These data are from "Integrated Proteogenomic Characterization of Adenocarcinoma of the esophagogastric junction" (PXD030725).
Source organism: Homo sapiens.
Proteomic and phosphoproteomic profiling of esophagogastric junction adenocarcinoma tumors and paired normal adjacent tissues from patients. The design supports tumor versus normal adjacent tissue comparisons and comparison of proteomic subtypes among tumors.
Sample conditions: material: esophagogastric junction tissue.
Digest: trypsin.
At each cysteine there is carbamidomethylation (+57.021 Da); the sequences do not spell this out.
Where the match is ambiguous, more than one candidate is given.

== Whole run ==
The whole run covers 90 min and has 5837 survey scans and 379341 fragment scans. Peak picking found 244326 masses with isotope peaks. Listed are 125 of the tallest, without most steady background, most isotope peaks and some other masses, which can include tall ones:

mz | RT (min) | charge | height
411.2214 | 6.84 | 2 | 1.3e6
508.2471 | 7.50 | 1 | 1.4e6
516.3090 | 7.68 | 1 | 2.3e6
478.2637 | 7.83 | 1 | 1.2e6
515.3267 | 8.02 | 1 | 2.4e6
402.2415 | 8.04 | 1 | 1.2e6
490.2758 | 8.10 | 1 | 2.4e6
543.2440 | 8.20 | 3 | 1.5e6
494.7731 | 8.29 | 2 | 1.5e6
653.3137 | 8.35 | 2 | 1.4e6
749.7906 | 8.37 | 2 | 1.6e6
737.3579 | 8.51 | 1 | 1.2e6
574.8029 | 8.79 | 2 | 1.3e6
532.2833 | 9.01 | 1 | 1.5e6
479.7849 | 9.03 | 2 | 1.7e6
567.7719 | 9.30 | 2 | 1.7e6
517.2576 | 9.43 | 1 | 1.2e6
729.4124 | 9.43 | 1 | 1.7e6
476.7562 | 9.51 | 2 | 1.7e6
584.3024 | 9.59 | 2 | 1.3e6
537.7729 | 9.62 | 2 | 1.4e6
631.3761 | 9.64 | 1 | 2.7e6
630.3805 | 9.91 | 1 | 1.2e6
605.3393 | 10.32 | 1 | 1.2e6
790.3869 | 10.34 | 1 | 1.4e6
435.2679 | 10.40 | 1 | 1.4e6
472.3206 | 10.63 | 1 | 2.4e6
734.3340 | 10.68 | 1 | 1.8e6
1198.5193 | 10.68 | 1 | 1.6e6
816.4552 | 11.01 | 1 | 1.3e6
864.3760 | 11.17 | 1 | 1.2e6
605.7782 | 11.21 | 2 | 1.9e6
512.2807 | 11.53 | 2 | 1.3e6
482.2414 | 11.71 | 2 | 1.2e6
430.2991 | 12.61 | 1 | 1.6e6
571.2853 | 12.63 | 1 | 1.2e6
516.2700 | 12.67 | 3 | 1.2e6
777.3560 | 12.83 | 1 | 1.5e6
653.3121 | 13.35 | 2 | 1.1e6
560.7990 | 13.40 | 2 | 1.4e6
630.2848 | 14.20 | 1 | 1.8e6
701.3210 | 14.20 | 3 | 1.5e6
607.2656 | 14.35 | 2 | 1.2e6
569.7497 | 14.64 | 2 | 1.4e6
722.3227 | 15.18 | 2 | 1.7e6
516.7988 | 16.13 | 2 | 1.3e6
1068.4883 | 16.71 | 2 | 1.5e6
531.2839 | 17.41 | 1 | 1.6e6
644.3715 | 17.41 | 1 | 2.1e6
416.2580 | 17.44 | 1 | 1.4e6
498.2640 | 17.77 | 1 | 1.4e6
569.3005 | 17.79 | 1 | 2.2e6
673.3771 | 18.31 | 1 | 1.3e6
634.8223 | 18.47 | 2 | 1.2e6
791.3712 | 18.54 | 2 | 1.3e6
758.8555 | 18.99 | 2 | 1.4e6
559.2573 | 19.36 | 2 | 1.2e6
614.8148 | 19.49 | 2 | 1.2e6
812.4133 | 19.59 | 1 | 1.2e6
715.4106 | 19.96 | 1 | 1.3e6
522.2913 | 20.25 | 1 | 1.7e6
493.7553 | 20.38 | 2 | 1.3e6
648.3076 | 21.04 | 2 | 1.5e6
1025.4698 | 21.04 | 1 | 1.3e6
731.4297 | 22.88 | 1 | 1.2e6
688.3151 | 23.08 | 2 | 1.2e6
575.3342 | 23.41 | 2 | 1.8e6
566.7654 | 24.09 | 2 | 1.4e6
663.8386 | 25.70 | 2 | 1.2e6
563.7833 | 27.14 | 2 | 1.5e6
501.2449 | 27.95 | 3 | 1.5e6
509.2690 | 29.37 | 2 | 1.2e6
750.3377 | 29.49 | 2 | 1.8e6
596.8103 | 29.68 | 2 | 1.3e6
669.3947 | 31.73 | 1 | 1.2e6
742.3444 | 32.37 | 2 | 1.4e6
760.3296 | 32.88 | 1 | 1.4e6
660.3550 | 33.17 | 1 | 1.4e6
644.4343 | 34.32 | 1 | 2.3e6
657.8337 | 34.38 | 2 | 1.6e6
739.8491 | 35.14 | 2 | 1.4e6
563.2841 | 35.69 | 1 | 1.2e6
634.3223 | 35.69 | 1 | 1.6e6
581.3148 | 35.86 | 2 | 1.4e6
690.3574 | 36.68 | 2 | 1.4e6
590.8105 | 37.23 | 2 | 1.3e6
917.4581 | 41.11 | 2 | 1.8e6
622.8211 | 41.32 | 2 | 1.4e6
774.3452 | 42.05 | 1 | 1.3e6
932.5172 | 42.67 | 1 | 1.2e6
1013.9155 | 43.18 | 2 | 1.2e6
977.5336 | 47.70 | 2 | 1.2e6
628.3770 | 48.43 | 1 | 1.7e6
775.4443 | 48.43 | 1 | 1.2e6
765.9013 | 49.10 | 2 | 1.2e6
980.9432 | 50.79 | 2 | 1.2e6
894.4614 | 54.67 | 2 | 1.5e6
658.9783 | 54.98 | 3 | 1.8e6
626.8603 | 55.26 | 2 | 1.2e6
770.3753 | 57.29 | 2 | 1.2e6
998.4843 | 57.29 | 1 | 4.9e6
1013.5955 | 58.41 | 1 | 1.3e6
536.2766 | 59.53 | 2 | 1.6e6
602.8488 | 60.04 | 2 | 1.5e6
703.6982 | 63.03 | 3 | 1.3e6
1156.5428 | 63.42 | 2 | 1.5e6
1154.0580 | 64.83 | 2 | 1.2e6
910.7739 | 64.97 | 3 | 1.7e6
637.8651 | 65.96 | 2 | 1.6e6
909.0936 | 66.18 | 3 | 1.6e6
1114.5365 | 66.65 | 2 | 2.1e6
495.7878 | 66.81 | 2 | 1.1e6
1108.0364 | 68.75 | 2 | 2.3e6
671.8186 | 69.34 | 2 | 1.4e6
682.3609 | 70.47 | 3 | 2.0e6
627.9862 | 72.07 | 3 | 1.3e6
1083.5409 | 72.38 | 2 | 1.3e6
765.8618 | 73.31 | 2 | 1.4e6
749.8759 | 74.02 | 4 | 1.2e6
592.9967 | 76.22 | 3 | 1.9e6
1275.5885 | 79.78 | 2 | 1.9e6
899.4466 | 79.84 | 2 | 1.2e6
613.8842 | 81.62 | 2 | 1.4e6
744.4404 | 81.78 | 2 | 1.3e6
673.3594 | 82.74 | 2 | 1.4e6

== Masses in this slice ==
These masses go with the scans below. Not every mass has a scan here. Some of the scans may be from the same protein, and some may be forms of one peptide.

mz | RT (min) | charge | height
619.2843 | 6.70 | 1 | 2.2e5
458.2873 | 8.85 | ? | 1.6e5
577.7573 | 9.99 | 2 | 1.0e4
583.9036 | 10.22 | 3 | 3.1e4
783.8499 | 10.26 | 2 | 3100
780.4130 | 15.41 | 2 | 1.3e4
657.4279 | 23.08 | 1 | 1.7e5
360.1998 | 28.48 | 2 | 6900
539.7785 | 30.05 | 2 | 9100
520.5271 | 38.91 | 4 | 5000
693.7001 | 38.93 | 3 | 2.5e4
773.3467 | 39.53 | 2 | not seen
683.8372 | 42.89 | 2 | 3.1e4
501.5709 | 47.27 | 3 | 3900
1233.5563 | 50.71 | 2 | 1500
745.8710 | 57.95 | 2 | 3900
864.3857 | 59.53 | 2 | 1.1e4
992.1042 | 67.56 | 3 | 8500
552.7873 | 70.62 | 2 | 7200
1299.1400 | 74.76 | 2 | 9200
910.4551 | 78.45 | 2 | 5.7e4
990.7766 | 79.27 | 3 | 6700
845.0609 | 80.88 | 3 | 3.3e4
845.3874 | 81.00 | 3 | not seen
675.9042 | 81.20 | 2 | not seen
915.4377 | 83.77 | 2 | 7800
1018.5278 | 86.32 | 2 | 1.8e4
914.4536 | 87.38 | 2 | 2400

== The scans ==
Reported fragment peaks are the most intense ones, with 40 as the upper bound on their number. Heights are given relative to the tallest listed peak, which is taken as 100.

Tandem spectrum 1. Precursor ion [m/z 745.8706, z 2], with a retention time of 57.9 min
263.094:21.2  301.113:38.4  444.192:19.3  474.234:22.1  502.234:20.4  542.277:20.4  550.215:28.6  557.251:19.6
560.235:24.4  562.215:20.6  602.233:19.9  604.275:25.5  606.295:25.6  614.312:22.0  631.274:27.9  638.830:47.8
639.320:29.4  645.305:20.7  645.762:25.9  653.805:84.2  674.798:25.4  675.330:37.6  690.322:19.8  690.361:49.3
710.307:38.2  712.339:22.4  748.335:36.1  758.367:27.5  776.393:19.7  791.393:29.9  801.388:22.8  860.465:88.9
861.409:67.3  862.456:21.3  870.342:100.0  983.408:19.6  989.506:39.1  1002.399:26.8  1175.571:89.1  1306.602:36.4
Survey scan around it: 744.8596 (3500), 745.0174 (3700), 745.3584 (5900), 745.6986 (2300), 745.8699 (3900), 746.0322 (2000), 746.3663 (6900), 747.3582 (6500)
Peaks accounted for:
690.36 → y6
860.47 → y8
989.51 → y9
1175.57 → y11
1306.60 → y12
653.81 → y12^2
502.23 → b5
631.27 → b6
801.39 → b8
645.31 → y12-NH3^2
474.23 → a5
Best candidate: IAMGEEIGAEMALR
Reliability: likely

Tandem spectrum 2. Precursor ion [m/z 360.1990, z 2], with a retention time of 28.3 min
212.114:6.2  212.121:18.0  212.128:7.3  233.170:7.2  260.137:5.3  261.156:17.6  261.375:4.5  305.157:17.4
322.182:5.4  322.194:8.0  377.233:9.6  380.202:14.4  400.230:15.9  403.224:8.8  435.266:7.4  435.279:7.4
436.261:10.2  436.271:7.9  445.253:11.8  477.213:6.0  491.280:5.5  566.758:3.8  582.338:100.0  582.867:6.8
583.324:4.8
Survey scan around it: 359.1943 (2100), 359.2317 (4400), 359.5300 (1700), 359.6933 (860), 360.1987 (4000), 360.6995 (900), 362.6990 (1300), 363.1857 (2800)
Peaks accounted for:
261.16 → y3
582.34 → y6
322.18 → b3
380.20 → y4-H2O
Best candidate: HLAHGGK
Reliability: likely

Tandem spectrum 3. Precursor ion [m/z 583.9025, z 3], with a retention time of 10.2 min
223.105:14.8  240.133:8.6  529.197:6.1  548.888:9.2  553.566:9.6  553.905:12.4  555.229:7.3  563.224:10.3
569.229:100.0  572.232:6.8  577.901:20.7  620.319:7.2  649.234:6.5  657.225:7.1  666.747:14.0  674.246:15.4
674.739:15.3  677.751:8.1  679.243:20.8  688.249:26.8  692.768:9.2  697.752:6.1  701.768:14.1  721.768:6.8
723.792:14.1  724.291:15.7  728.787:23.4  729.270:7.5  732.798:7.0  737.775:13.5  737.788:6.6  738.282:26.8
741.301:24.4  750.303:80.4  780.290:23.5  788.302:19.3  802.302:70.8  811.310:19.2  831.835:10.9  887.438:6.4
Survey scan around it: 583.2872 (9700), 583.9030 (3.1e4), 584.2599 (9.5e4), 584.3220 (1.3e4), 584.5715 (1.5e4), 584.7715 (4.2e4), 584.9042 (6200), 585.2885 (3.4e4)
Peaks accounted for:
620.32 → y6
750.30 → y13^2
831.84 → y14^2
688.25 → b12^2
737.79 → b13^2
802.30 → b14^2
741.30 → y13-H2O^2
679.24 → b12-H2O^2
728.79 → b13-H2O^2
729.27 → b13-NH3^2
223.11 → a2
577.90 → parent-H2O^3
Best candidate: SYSCQVTHEGSTVEK with a calcium ion in place of two protons (+37.947 Da) (unlocalised)
Reliability: toss-up

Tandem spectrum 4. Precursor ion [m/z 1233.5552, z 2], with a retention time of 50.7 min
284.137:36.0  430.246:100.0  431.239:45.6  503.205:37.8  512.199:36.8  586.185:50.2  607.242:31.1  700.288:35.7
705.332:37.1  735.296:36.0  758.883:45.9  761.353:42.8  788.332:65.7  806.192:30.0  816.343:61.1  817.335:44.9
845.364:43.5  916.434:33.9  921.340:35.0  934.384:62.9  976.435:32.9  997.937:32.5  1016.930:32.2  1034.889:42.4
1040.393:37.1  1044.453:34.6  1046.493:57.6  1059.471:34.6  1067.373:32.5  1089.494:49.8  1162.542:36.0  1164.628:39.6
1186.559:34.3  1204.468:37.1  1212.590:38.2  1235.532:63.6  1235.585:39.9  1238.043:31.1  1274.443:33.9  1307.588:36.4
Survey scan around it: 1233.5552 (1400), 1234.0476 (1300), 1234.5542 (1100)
Peaks accounted for:
430.25 → y3
788.33 → b7
845.36 → b8
1059.47 → b10
1307.59 → b12
Best candidate: ENIDTSQGDVTFAGDGQEATPWK
Reliability: toss-up

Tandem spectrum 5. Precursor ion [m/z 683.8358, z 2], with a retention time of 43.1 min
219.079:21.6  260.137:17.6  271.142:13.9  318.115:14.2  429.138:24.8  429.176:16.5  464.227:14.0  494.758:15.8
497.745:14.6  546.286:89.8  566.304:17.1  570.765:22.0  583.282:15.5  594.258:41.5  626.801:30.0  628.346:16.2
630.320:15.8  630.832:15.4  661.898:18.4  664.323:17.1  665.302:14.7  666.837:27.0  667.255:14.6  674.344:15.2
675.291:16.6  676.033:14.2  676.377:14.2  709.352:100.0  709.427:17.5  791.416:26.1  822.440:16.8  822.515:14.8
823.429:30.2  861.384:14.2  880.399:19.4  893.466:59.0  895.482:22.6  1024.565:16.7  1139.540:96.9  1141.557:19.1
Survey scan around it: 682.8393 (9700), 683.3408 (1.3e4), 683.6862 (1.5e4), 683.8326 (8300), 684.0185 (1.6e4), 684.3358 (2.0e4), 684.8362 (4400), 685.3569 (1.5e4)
Peaks accounted for:
546.29 → y6
709.35 → y7
822.44 → y8
893.47 → y9
1139.54 → y11
Best candidate: VQN(deam)MALYADVGGK
Reliability: very likely

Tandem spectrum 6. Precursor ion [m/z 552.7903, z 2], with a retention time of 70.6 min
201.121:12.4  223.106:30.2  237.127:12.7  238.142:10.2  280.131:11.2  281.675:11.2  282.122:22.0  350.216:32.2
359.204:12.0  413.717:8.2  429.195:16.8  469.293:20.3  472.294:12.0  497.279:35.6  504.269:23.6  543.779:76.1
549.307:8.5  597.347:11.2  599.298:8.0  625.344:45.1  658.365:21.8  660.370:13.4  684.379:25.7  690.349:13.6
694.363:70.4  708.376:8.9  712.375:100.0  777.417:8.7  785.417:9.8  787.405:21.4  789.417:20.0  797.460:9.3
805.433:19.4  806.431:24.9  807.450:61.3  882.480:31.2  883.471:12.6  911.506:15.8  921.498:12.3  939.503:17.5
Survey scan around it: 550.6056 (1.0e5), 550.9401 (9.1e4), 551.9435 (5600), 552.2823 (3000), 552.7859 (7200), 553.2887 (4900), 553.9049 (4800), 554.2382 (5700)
Peaks accounted for:
223.11 → y2
280.13 → y3
350.22 → b3
497.28 → b4
625.34 → b6
712.38 → b7
882.48 → b9
939.50 → b10
694.36 → b7-H2O
807.45 → b8-H2O
921.50 → b10-H2O
469.29 → a4
597.35 → a6
684.38 → a7
911.51 → a10
201.12 → int SL
Best candidate: VHLFGASLGGF
Reliability: near certain

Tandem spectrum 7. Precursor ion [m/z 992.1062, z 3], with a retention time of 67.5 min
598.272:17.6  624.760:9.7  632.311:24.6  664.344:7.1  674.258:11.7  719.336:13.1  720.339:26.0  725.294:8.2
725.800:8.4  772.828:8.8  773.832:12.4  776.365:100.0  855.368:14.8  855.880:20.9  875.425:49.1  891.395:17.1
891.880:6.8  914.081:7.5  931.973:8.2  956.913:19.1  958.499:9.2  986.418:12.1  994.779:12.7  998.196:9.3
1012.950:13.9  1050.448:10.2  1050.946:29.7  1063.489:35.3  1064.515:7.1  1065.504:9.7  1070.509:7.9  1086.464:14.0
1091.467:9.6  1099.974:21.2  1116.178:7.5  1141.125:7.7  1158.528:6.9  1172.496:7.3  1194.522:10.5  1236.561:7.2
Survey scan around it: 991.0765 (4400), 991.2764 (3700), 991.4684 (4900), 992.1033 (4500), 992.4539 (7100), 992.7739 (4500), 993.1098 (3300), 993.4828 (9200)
Peaks accounted for:
632.31 → y6
719.34 → y7
776.37 → y8
875.43 → y9
1063.49 → y11
1194.52 → y12
624.76 → b11^2
725.29 → b13^2
855.37 → b15^2
1050.45 → b19^2
1099.97 → b20^2
772.83 → b14-H2O^2
1091.47 → b20-NH3^2
986.42 → parent-NH3^3
725.80 → b13^2 13C
Best candidate: FSHDADPEVSYNSIFAMGMVGSGTNNAR
Reliability: very likely

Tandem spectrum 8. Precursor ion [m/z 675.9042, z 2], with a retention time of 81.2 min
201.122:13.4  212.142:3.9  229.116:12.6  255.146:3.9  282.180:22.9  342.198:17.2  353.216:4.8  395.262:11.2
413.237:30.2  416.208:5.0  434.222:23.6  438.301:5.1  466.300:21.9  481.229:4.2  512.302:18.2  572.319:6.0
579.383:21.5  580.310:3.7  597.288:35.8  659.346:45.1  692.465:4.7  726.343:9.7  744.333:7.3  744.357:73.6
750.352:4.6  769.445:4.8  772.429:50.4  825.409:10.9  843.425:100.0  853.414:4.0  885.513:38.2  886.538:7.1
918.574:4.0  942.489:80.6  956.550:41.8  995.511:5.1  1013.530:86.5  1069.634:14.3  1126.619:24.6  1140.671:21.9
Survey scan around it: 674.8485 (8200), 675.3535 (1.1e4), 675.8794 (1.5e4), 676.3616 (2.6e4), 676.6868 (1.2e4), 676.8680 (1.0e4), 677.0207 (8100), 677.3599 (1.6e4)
Peaks accounted for:
572.32 → y5
659.35 → y6
772.43 → y7
885.51 → y8
956.55 → y9
1069.63 → y10
1140.67 → y11
282.18 → b3
395.26 → b4
466.30 → b5
579.38 → b6
692.47 → b7
255.15 → y2-NH3
Best candidate: PLALALISVSNPR
Reliability: near certain

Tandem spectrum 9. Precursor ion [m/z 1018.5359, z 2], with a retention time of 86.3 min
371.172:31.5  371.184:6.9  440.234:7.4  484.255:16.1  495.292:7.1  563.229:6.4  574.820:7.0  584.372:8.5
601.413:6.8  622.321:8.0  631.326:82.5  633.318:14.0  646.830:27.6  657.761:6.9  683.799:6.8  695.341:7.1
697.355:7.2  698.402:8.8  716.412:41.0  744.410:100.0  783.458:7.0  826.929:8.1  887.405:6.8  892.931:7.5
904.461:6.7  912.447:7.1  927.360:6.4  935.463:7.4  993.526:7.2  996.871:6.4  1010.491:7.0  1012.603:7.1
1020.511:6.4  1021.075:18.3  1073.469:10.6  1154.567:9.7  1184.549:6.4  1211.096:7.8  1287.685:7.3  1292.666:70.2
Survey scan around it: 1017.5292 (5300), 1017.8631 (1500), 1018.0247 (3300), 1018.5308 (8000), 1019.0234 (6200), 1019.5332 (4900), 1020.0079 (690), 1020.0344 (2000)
Peaks accounted for:
912.45 → y8
1292.67 → y12
646.83 → y12^2
371.17 → b3
484.26 → b4
631.33 → b5
744.41 → b6
716.41 → a6
Best candidate: CPLIFLPPVSGTADVFFR
Reliability: very likely

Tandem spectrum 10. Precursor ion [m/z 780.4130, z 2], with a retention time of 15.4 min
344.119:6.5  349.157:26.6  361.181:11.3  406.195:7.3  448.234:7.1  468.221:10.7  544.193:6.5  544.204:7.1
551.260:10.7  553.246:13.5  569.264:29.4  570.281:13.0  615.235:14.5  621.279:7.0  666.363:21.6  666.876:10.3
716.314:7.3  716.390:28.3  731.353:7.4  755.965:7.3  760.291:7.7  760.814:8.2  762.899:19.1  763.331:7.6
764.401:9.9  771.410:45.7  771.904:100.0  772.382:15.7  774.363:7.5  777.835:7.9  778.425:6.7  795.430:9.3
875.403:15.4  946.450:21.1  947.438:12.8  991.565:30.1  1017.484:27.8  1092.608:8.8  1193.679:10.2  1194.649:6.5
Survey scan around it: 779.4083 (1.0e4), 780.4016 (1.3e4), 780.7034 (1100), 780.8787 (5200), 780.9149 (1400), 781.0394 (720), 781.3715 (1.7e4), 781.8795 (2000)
Peaks accounted for:
361.18 → y3
1092.61 → y10
1193.68 → y11
716.39 → y13^2
468.22 → b4
569.26 → b5
991.57 → b9
778.43 → y7-NH3
349.16 → b3-H2O
551.26 → b5-H2O
771.41 → parent-H2O^2
771.90 → parent-NH3^2
Best candidate: QTHTTPVLLAHGER
Reliability: toss-up

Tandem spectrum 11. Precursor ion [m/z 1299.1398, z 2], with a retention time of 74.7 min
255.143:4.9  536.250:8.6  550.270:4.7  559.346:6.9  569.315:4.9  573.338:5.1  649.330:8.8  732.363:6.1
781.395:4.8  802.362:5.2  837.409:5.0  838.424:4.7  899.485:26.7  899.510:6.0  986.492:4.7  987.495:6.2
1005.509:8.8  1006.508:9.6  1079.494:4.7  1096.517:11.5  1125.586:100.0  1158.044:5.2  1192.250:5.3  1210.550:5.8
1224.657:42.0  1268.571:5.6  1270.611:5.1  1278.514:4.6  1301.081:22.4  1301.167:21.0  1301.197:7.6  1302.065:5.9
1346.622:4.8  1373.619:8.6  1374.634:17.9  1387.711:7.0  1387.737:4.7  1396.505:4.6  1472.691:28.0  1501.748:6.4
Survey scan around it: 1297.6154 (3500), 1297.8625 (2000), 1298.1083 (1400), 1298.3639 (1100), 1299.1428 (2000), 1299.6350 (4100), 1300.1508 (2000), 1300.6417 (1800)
Peaks accounted for:
559.35 → y5
899.49 → y8
1125.59 → y10
1224.66 → y11
1387.71 → y12
1501.75 → y13
536.25 → b4
649.33 → b5
837.41 → b7
1096.52 → b9
1210.55 → b10
1373.62 → b11
1472.69 → b12
732.36 → b6-H2O
Best candidate: VCLYLTSCVNYVPEPENSALLR
Reliability: very likely

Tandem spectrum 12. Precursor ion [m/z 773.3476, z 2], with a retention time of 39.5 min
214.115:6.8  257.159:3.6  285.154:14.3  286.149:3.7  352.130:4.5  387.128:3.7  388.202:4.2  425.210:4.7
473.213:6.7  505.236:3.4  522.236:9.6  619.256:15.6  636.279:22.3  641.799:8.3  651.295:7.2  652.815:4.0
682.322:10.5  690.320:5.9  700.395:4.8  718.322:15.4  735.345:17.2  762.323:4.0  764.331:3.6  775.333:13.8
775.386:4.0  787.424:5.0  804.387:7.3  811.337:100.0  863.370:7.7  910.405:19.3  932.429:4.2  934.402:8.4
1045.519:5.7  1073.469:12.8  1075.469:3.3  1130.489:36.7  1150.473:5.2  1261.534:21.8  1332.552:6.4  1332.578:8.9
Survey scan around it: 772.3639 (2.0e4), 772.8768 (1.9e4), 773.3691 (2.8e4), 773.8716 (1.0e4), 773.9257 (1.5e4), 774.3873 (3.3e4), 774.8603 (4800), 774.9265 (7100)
Peaks accounted for:
425.21 → y3
811.34 → y6
910.41 → y7
1073.47 → y8
1130.49 → y9
1261.53 → y10
1332.58 → y11
214.12 → b2
285.15 → b3
473.21 → b5
636.28 → b6
735.35 → b7
619.26 → b6-NH3
718.32 → b7-NH3
257.16 → a3
764.33 → parent-H2O^2
352.13 → int MGY
387.13 → int PCE
Best candidate: NVAMGYVPCEYSR
Reliability: near certain

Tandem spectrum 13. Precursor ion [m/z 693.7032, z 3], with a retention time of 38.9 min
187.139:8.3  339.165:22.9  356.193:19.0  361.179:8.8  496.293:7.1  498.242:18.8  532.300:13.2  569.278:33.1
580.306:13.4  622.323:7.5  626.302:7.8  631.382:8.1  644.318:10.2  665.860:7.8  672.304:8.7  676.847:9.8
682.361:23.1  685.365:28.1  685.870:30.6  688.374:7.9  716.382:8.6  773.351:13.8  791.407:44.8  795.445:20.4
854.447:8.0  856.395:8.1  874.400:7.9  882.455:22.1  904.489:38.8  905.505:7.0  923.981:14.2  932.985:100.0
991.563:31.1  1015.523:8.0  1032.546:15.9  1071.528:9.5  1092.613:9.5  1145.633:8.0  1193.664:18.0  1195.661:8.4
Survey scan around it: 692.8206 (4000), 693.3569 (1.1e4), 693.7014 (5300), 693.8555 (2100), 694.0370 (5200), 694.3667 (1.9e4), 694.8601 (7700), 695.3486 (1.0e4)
Peaks accounted for:
361.18 → y3
498.24 → y4
569.28 → y5
682.36 → y6
795.45 → y7
991.56 → y9
496.29 → y9^2
1092.61 → y10
1193.66 → y11
665.86 → y12^2
716.38 → y13^2
882.46 → y16^2
932.99 → y17^2
622.32 → y17^3
923.98 → y17-H2O^2
1071.53 → b10-NH3
Best candidate: TITGFQTHTTPVLLAHGER
Reliability: near certain
Another precursor seems to contribute: QNLQLCVQVASK (2+, m/z 694.37): b3 356.19, y7 791.41, y8 904.49, y9 1032.55, y10 1145.63

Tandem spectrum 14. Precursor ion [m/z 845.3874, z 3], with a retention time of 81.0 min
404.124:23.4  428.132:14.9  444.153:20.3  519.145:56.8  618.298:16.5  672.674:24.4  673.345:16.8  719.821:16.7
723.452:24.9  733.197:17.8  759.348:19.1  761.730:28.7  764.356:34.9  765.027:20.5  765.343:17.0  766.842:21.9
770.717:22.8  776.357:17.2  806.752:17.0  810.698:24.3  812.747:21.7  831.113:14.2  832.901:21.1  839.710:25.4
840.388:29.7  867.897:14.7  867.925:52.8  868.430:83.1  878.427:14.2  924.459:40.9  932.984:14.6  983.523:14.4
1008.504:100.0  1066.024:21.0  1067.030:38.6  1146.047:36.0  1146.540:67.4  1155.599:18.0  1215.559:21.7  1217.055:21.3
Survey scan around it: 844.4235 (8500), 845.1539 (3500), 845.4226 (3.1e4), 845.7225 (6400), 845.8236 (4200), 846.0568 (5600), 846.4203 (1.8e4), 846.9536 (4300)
Peaks accounted for:
618.30 → y10^2
867.93 → y15^2
924.46 → y16^2
1008.50 → y18^2
1066.02 → y19^2
1146.05 → y20^2
404.12 → b3
519.15 → b4
839.71 → parent-NH3^3
444.15 → int CDPA
868.43 → y15^2 13C
1146.54 → y20^2 13C
Best candidate: NECDPALALLSDYVLHNSN(deam)TMR
Reliability: toss-up
Other contenders: NECDPALALLSDYVLHN(deam)SNTMR (toss-up)

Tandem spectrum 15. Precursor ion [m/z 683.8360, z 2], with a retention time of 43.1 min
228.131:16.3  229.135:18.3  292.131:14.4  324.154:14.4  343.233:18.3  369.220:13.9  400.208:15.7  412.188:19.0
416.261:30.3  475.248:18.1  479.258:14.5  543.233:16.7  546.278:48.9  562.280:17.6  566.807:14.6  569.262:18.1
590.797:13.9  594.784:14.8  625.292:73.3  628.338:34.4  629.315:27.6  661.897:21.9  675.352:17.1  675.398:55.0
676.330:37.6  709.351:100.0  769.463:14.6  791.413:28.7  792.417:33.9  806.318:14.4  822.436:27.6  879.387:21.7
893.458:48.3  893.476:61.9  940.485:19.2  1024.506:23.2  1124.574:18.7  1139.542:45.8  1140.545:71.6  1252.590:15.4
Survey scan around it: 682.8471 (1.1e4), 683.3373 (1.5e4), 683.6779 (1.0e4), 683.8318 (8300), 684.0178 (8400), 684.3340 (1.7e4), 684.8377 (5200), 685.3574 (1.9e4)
The same precursor as scan 5 and at about the same time. Recurring here: that scan's y6, y7, y8, y9 and y11.
Peaks accounted for:
475.25 → y5
546.28 → y6
709.35 → y7
822.44 → y8
893.48 → y9
1024.51 → y10
1139.54 → y11
228.13 → b2
625.29 → y12-H2O^2
Best candidate: VQN(deam)MALYADVGGK
Reliability: near certain

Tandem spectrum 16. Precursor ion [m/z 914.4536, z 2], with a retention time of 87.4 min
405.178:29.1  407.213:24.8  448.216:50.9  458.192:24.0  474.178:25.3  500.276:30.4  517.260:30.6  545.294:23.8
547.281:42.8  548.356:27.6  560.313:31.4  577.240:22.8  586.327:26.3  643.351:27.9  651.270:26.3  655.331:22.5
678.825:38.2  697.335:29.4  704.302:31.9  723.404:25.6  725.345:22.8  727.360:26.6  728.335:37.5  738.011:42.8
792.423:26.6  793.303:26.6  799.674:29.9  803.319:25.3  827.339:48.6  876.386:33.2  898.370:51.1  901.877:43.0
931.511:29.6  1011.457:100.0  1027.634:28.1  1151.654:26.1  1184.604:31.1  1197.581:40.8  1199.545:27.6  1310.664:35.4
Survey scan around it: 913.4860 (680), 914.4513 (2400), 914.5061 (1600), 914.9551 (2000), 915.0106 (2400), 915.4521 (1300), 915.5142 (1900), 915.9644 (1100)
Peaks accounted for:
448.22 → y4
827.34 → y7
898.37 → y8
1011.46 → y9
1197.58 → y11
1310.66 → y12
405.18 → b4
Best candidate: FAADIISVLAM(ox)TMSGER
Reliability: toss-up
Other contenders: FAADIISVLAMTM(ox)SGER (toss-up)

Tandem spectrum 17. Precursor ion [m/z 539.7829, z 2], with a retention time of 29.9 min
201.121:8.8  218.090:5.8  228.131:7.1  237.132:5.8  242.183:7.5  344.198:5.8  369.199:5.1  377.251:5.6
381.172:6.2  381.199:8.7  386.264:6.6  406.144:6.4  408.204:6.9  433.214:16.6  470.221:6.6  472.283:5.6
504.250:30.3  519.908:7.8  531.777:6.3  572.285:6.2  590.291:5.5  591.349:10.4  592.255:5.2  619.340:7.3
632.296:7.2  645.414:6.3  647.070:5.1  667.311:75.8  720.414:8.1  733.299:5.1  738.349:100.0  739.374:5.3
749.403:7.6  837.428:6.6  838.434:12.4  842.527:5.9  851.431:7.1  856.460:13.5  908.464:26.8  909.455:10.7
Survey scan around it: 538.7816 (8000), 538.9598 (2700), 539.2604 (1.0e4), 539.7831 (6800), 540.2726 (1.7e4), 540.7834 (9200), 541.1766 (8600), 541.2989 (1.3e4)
Peaks accounted for:
433.21 → y4
504.25 → y5
667.31 → y6
738.35 → y7
851.43 → y8
228.13 → b3
Best candidate: GLGLAYAGSNR
Reliability: near certain

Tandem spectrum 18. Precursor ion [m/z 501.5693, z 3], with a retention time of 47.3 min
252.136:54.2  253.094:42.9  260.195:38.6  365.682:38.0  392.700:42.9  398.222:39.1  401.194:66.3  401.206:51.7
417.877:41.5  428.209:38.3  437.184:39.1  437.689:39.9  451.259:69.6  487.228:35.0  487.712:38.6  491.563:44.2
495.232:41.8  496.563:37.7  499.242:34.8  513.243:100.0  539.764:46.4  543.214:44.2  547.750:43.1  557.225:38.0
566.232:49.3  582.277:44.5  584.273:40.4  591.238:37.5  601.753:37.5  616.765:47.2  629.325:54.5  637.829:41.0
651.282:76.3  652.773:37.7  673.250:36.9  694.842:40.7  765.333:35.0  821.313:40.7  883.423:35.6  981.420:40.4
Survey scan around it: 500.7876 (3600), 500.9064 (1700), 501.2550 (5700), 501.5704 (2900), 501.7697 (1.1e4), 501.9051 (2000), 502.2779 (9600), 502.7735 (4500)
Peaks accounted for:
694.84 → y14^2
495.23 → b4
883.42 → b8
513.24 → b10^2
539.76 → b11-H2O^2
Best candidate: NKDHGMLSAAASLGM
Reliability: toss-up

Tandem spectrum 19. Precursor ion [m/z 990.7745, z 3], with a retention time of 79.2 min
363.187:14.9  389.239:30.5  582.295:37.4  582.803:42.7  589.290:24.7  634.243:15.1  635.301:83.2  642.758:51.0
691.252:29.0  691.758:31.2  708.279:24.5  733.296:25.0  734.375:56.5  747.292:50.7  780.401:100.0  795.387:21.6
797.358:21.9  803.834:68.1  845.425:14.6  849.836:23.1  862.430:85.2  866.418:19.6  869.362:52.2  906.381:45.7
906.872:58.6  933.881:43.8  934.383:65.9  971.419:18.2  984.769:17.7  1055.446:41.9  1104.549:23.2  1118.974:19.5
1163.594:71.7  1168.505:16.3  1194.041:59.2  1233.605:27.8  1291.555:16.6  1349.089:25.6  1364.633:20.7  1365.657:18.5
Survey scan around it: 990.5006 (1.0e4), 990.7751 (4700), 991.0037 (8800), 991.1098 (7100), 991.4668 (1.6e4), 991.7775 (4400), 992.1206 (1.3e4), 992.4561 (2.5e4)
Peaks accounted for:
389.24 → y3
635.30 → y5
734.38 → y6
862.43 → y7
1104.55 → y9
1233.61 → y10
1364.63 → y11
747.29 → b13^2
803.83 → b14^2
869.36 → b15^2
933.88 → b16^2
1118.97 → b19^2
1168.51 → b20^2
1291.56 → b22^2
984.77 → parent-H2O^3
934.38 → b16^2 13C
Best candidate: NMAHNAEHEACDLLMEIEQVDMLEK
Reliability: very likely

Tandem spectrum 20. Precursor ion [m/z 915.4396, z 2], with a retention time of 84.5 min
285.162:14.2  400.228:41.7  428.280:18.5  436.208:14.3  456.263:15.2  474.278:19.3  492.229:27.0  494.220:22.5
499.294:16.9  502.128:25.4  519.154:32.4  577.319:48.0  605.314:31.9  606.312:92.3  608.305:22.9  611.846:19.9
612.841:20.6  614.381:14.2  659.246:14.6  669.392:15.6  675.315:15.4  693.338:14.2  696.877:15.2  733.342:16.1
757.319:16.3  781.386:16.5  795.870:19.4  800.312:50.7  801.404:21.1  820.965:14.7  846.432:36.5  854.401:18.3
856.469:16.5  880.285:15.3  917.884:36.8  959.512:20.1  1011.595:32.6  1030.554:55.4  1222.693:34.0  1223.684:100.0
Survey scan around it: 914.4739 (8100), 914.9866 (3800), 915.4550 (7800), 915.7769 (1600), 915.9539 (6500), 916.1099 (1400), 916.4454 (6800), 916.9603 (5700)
Peaks accounted for:
733.34 → y6
846.43 → y7
959.51 → y8
1030.55 → y9
519.15 → b4
800.31 → b7
502.13 → b4-NH3
Best candidate: NECDPALALLSDYVLH
Reliability: very likely

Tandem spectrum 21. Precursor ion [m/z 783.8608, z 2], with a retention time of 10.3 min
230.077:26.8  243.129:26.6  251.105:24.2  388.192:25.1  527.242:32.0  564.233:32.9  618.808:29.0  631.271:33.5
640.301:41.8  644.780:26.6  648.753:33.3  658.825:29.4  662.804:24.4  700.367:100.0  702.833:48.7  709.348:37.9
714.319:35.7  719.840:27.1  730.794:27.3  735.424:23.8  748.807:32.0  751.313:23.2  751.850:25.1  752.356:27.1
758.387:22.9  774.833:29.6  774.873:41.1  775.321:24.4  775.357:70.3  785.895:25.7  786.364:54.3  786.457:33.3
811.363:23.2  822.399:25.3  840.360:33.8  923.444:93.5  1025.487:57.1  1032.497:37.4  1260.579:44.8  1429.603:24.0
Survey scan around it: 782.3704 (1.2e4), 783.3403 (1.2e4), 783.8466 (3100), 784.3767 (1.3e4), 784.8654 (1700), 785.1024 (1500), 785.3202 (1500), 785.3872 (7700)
Peaks accounted for:
700.37 → y6
1032.50 → y9
662.80 → y11^2
243.13 → b2
388.19 → b3-H2O
631.27 → b5-H2O
774.87 → parent-H2O^2
775.36 → parent-NH3^2
Best candidate: EIYENM(ox)APGENKR
Reliability: very likely

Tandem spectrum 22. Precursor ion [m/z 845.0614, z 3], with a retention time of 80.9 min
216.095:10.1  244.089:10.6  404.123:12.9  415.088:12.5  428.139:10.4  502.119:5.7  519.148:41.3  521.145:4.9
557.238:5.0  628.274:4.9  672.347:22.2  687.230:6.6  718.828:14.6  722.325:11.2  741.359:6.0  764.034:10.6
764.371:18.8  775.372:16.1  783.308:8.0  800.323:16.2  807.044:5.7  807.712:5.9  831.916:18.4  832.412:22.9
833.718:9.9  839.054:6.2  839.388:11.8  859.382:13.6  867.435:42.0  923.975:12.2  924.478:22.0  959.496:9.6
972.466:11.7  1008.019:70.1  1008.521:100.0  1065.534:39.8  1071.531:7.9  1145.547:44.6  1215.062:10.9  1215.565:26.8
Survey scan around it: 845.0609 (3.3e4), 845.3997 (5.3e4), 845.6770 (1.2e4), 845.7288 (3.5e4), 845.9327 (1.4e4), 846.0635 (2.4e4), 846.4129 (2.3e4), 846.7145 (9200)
Peaks accounted for:
722.33 → y6
859.38 → y7
972.47 → y8
1071.53 → y9
718.83 → y12^2
775.37 → y13^2
831.92 → y14^2
867.44 → y15^2
923.98 → y16^2
959.50 → y17^2
1008.02 → y18^2
1065.53 → y19^2
1145.55 → y20^2
764.03 → y20^3
807.04 → y21^3
244.09 → b2
404.12 → b3
519.15 → b4
800.32 → b7
502.12 → b4-NH3
216.10 → a2
839.05 → parent-H2O^3
839.39 → parent-NH3^3
764.37 → y20^3 13C
832.41 → y14^2 13C
924.48 → y16^2 13C
1008.52 → y18^2 13C
Best candidate: NECDPALALLSDYVLHNSNTMR
Reliability: near certain

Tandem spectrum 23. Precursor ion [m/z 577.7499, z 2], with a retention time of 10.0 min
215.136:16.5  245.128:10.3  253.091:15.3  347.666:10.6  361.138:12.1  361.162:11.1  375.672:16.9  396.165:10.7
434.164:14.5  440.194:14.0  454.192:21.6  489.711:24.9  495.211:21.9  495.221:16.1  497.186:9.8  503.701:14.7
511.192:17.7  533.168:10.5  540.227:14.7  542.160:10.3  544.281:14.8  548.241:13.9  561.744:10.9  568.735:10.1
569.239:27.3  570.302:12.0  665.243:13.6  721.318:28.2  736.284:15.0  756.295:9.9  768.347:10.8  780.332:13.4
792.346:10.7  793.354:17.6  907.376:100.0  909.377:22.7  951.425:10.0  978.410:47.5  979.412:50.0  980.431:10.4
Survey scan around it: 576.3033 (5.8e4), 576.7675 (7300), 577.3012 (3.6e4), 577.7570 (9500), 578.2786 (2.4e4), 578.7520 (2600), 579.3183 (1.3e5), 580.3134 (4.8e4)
Peaks accounted for:
495.22 → b4
721.32 → b6
361.16 → b6^2
792.35 → b7
907.38 → b8
454.19 → b8^2
978.41 → b9
489.71 → b9^2
540.23 → b10^2
215.14 → a2
568.74 → parent-H2O^2
569.24 → parent-NH3^2
253.09 → int HD
979.41 → b9 13C
Best candidate: LEHDPEADATG
Reliability: near certain

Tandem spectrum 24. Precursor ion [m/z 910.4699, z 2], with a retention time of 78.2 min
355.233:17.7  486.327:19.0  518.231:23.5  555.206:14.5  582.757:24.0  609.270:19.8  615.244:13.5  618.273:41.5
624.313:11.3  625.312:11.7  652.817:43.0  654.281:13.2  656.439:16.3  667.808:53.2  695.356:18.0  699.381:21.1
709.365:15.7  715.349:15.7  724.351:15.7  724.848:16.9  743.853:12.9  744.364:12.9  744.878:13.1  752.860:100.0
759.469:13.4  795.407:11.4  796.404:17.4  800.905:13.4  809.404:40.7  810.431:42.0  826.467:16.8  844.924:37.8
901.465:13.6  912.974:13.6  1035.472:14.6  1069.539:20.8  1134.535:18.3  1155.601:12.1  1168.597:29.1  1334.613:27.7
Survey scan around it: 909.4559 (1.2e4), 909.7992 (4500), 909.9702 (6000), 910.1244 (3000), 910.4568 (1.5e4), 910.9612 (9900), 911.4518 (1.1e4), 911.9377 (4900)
Peaks accounted for:
486.33 → y5
656.44 → y7
810.43 → y17^2
615.24 → b6
582.76 → b12^2
618.27 → b13^2
1334.61 → b14
667.81 → b14^2
724.35 → b15^2
752.86 → b16^2
809.40 → b17^2
844.92 → b18^2
355.23 → y4-H2O
609.27 → b13-H2O^2
715.35 → b15-H2O^2
743.85 → b16-H2O^2
901.47 → parent-H2O^2
724.85 → b15^2 13C
Best candidate: EAPADMGAHQGVAVLGIAL
Reliability: near certain

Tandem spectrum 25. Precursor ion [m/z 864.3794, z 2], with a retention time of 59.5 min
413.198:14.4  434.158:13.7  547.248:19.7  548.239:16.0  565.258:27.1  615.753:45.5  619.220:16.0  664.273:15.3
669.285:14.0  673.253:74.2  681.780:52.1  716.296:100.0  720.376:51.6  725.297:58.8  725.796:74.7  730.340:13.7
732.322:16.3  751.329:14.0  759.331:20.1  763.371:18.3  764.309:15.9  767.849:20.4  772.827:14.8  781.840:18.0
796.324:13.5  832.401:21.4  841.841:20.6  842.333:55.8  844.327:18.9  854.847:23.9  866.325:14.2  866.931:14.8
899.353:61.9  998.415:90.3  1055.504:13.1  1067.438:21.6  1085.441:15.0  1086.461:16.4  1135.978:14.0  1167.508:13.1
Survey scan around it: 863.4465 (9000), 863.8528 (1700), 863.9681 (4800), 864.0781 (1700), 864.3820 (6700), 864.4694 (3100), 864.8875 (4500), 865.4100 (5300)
Peaks accounted for:
730.34 → y6
1055.50 → y9
673.25 → b6
899.35 → b8
998.42 → b9
1085.44 → b10
681.78 → b12^2
725.30 → b13^2
781.84 → b14^2
1067.44 → b10-H2O
615.75 → b11-H2O^2
716.30 → b13-H2O^2
772.83 → b14-H2O^2
725.80 → b13^2 13C
Best candidate: FSHDADPEVSYNSIF
Reliability: near certain

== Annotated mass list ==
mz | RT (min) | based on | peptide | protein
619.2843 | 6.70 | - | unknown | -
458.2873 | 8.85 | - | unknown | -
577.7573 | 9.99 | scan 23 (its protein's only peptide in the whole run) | LEHDPEADATG | ERAP1 (rests on one peptide)
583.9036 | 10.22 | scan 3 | SYSCQVTHEGSTVEK with a calcium ion in place of two protons (+37.947 Da) (unlocalised) (only a guess) | Immunoglobulin lambda-1 light chain (P0DOX8) (or a close relative), if the peptide is right
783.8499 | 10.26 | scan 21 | EIYENM(ox)APGENKR | PSMD2
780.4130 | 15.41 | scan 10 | QTHTTPVLLAHGER (uncertain) | PSMD2, if the peptide is right
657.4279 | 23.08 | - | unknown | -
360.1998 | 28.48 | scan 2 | HLAHGGK (uncertain) | AMT, if the peptide is right
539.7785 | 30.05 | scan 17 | GLGLAYAGSNR | PSMD2
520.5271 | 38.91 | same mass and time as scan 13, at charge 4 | TITGFQTHTTPVLLAHGER | PSMD2
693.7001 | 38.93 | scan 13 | TITGFQTHTTPVLLAHGER | PSMD2
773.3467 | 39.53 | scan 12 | NVAMGYVPCEYSR | AMT
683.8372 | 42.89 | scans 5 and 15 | VQN(deam)MALYADVGGK | SSR4
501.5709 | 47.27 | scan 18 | NKDHGMLSAAASLGM (uncertain) | PSMD2, if the peptide is right
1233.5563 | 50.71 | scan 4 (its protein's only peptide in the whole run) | ENIDTSQGDVTFAGDGQEATPWK (uncertain) | FUT1, if the peptide is right (rests on one peptide)
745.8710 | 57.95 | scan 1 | IAMGEEIGAEMALR (uncertain) | PSMD2, if the peptide is right
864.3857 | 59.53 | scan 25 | FSHDADPEVSYNSIF | PSMD2
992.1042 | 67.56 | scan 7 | FSHDADPEVSYNSIFAMGMVGSGTNNAR | PSMD2
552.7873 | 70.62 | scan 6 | VHLFGASLGGF | SPG21
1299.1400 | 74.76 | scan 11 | VCLYLTSCVNYVPEPENSALLR | PSMD2
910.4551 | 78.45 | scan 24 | EAPADMGAHQGVAVLGIAL | PSMD2
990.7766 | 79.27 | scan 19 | NMAHNAEHEACDLLMEIEQVDMLEK | PSMD2
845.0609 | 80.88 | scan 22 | NECDPALALLSDYVLHNSNTMR | PSMD2
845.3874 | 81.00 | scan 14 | NECDPALALLSDYVLHNSN(deam)TMR (only a guess) | PSMD2, if the peptide is right
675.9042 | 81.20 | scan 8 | PLALALISVSNPR | PSMD2
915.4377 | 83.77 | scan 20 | NECDPALALLSDYVLH | PSMD2
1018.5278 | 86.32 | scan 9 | CPLIFLPPVSGTADVFFR | SPG21
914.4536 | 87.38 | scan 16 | FAADIISVLAM(ox)TMSGER (site uncertain) | PSMD2

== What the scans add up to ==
- Scans 6 and 9: 2 peptides of Maspardin (SPG21, Q9NZD8). These scans cover residues 44-61 and 103-113 of its 308 residues.
- Scans 7, 8, 11, 13, 16, 17, 19, 20, 21, 22, 24 and 25: 12 peptides of 26S proteasome non-ATPase regulatory subunit 2 (PSMD2, Q13200). These scans cover residues 108-137, 195-219, 229-250, 457-478, 484-494, 641-659, 691-703, 713-740 and 861-879 of its 908 residues. Scans 1, 10, 14 and 18 may belong here too.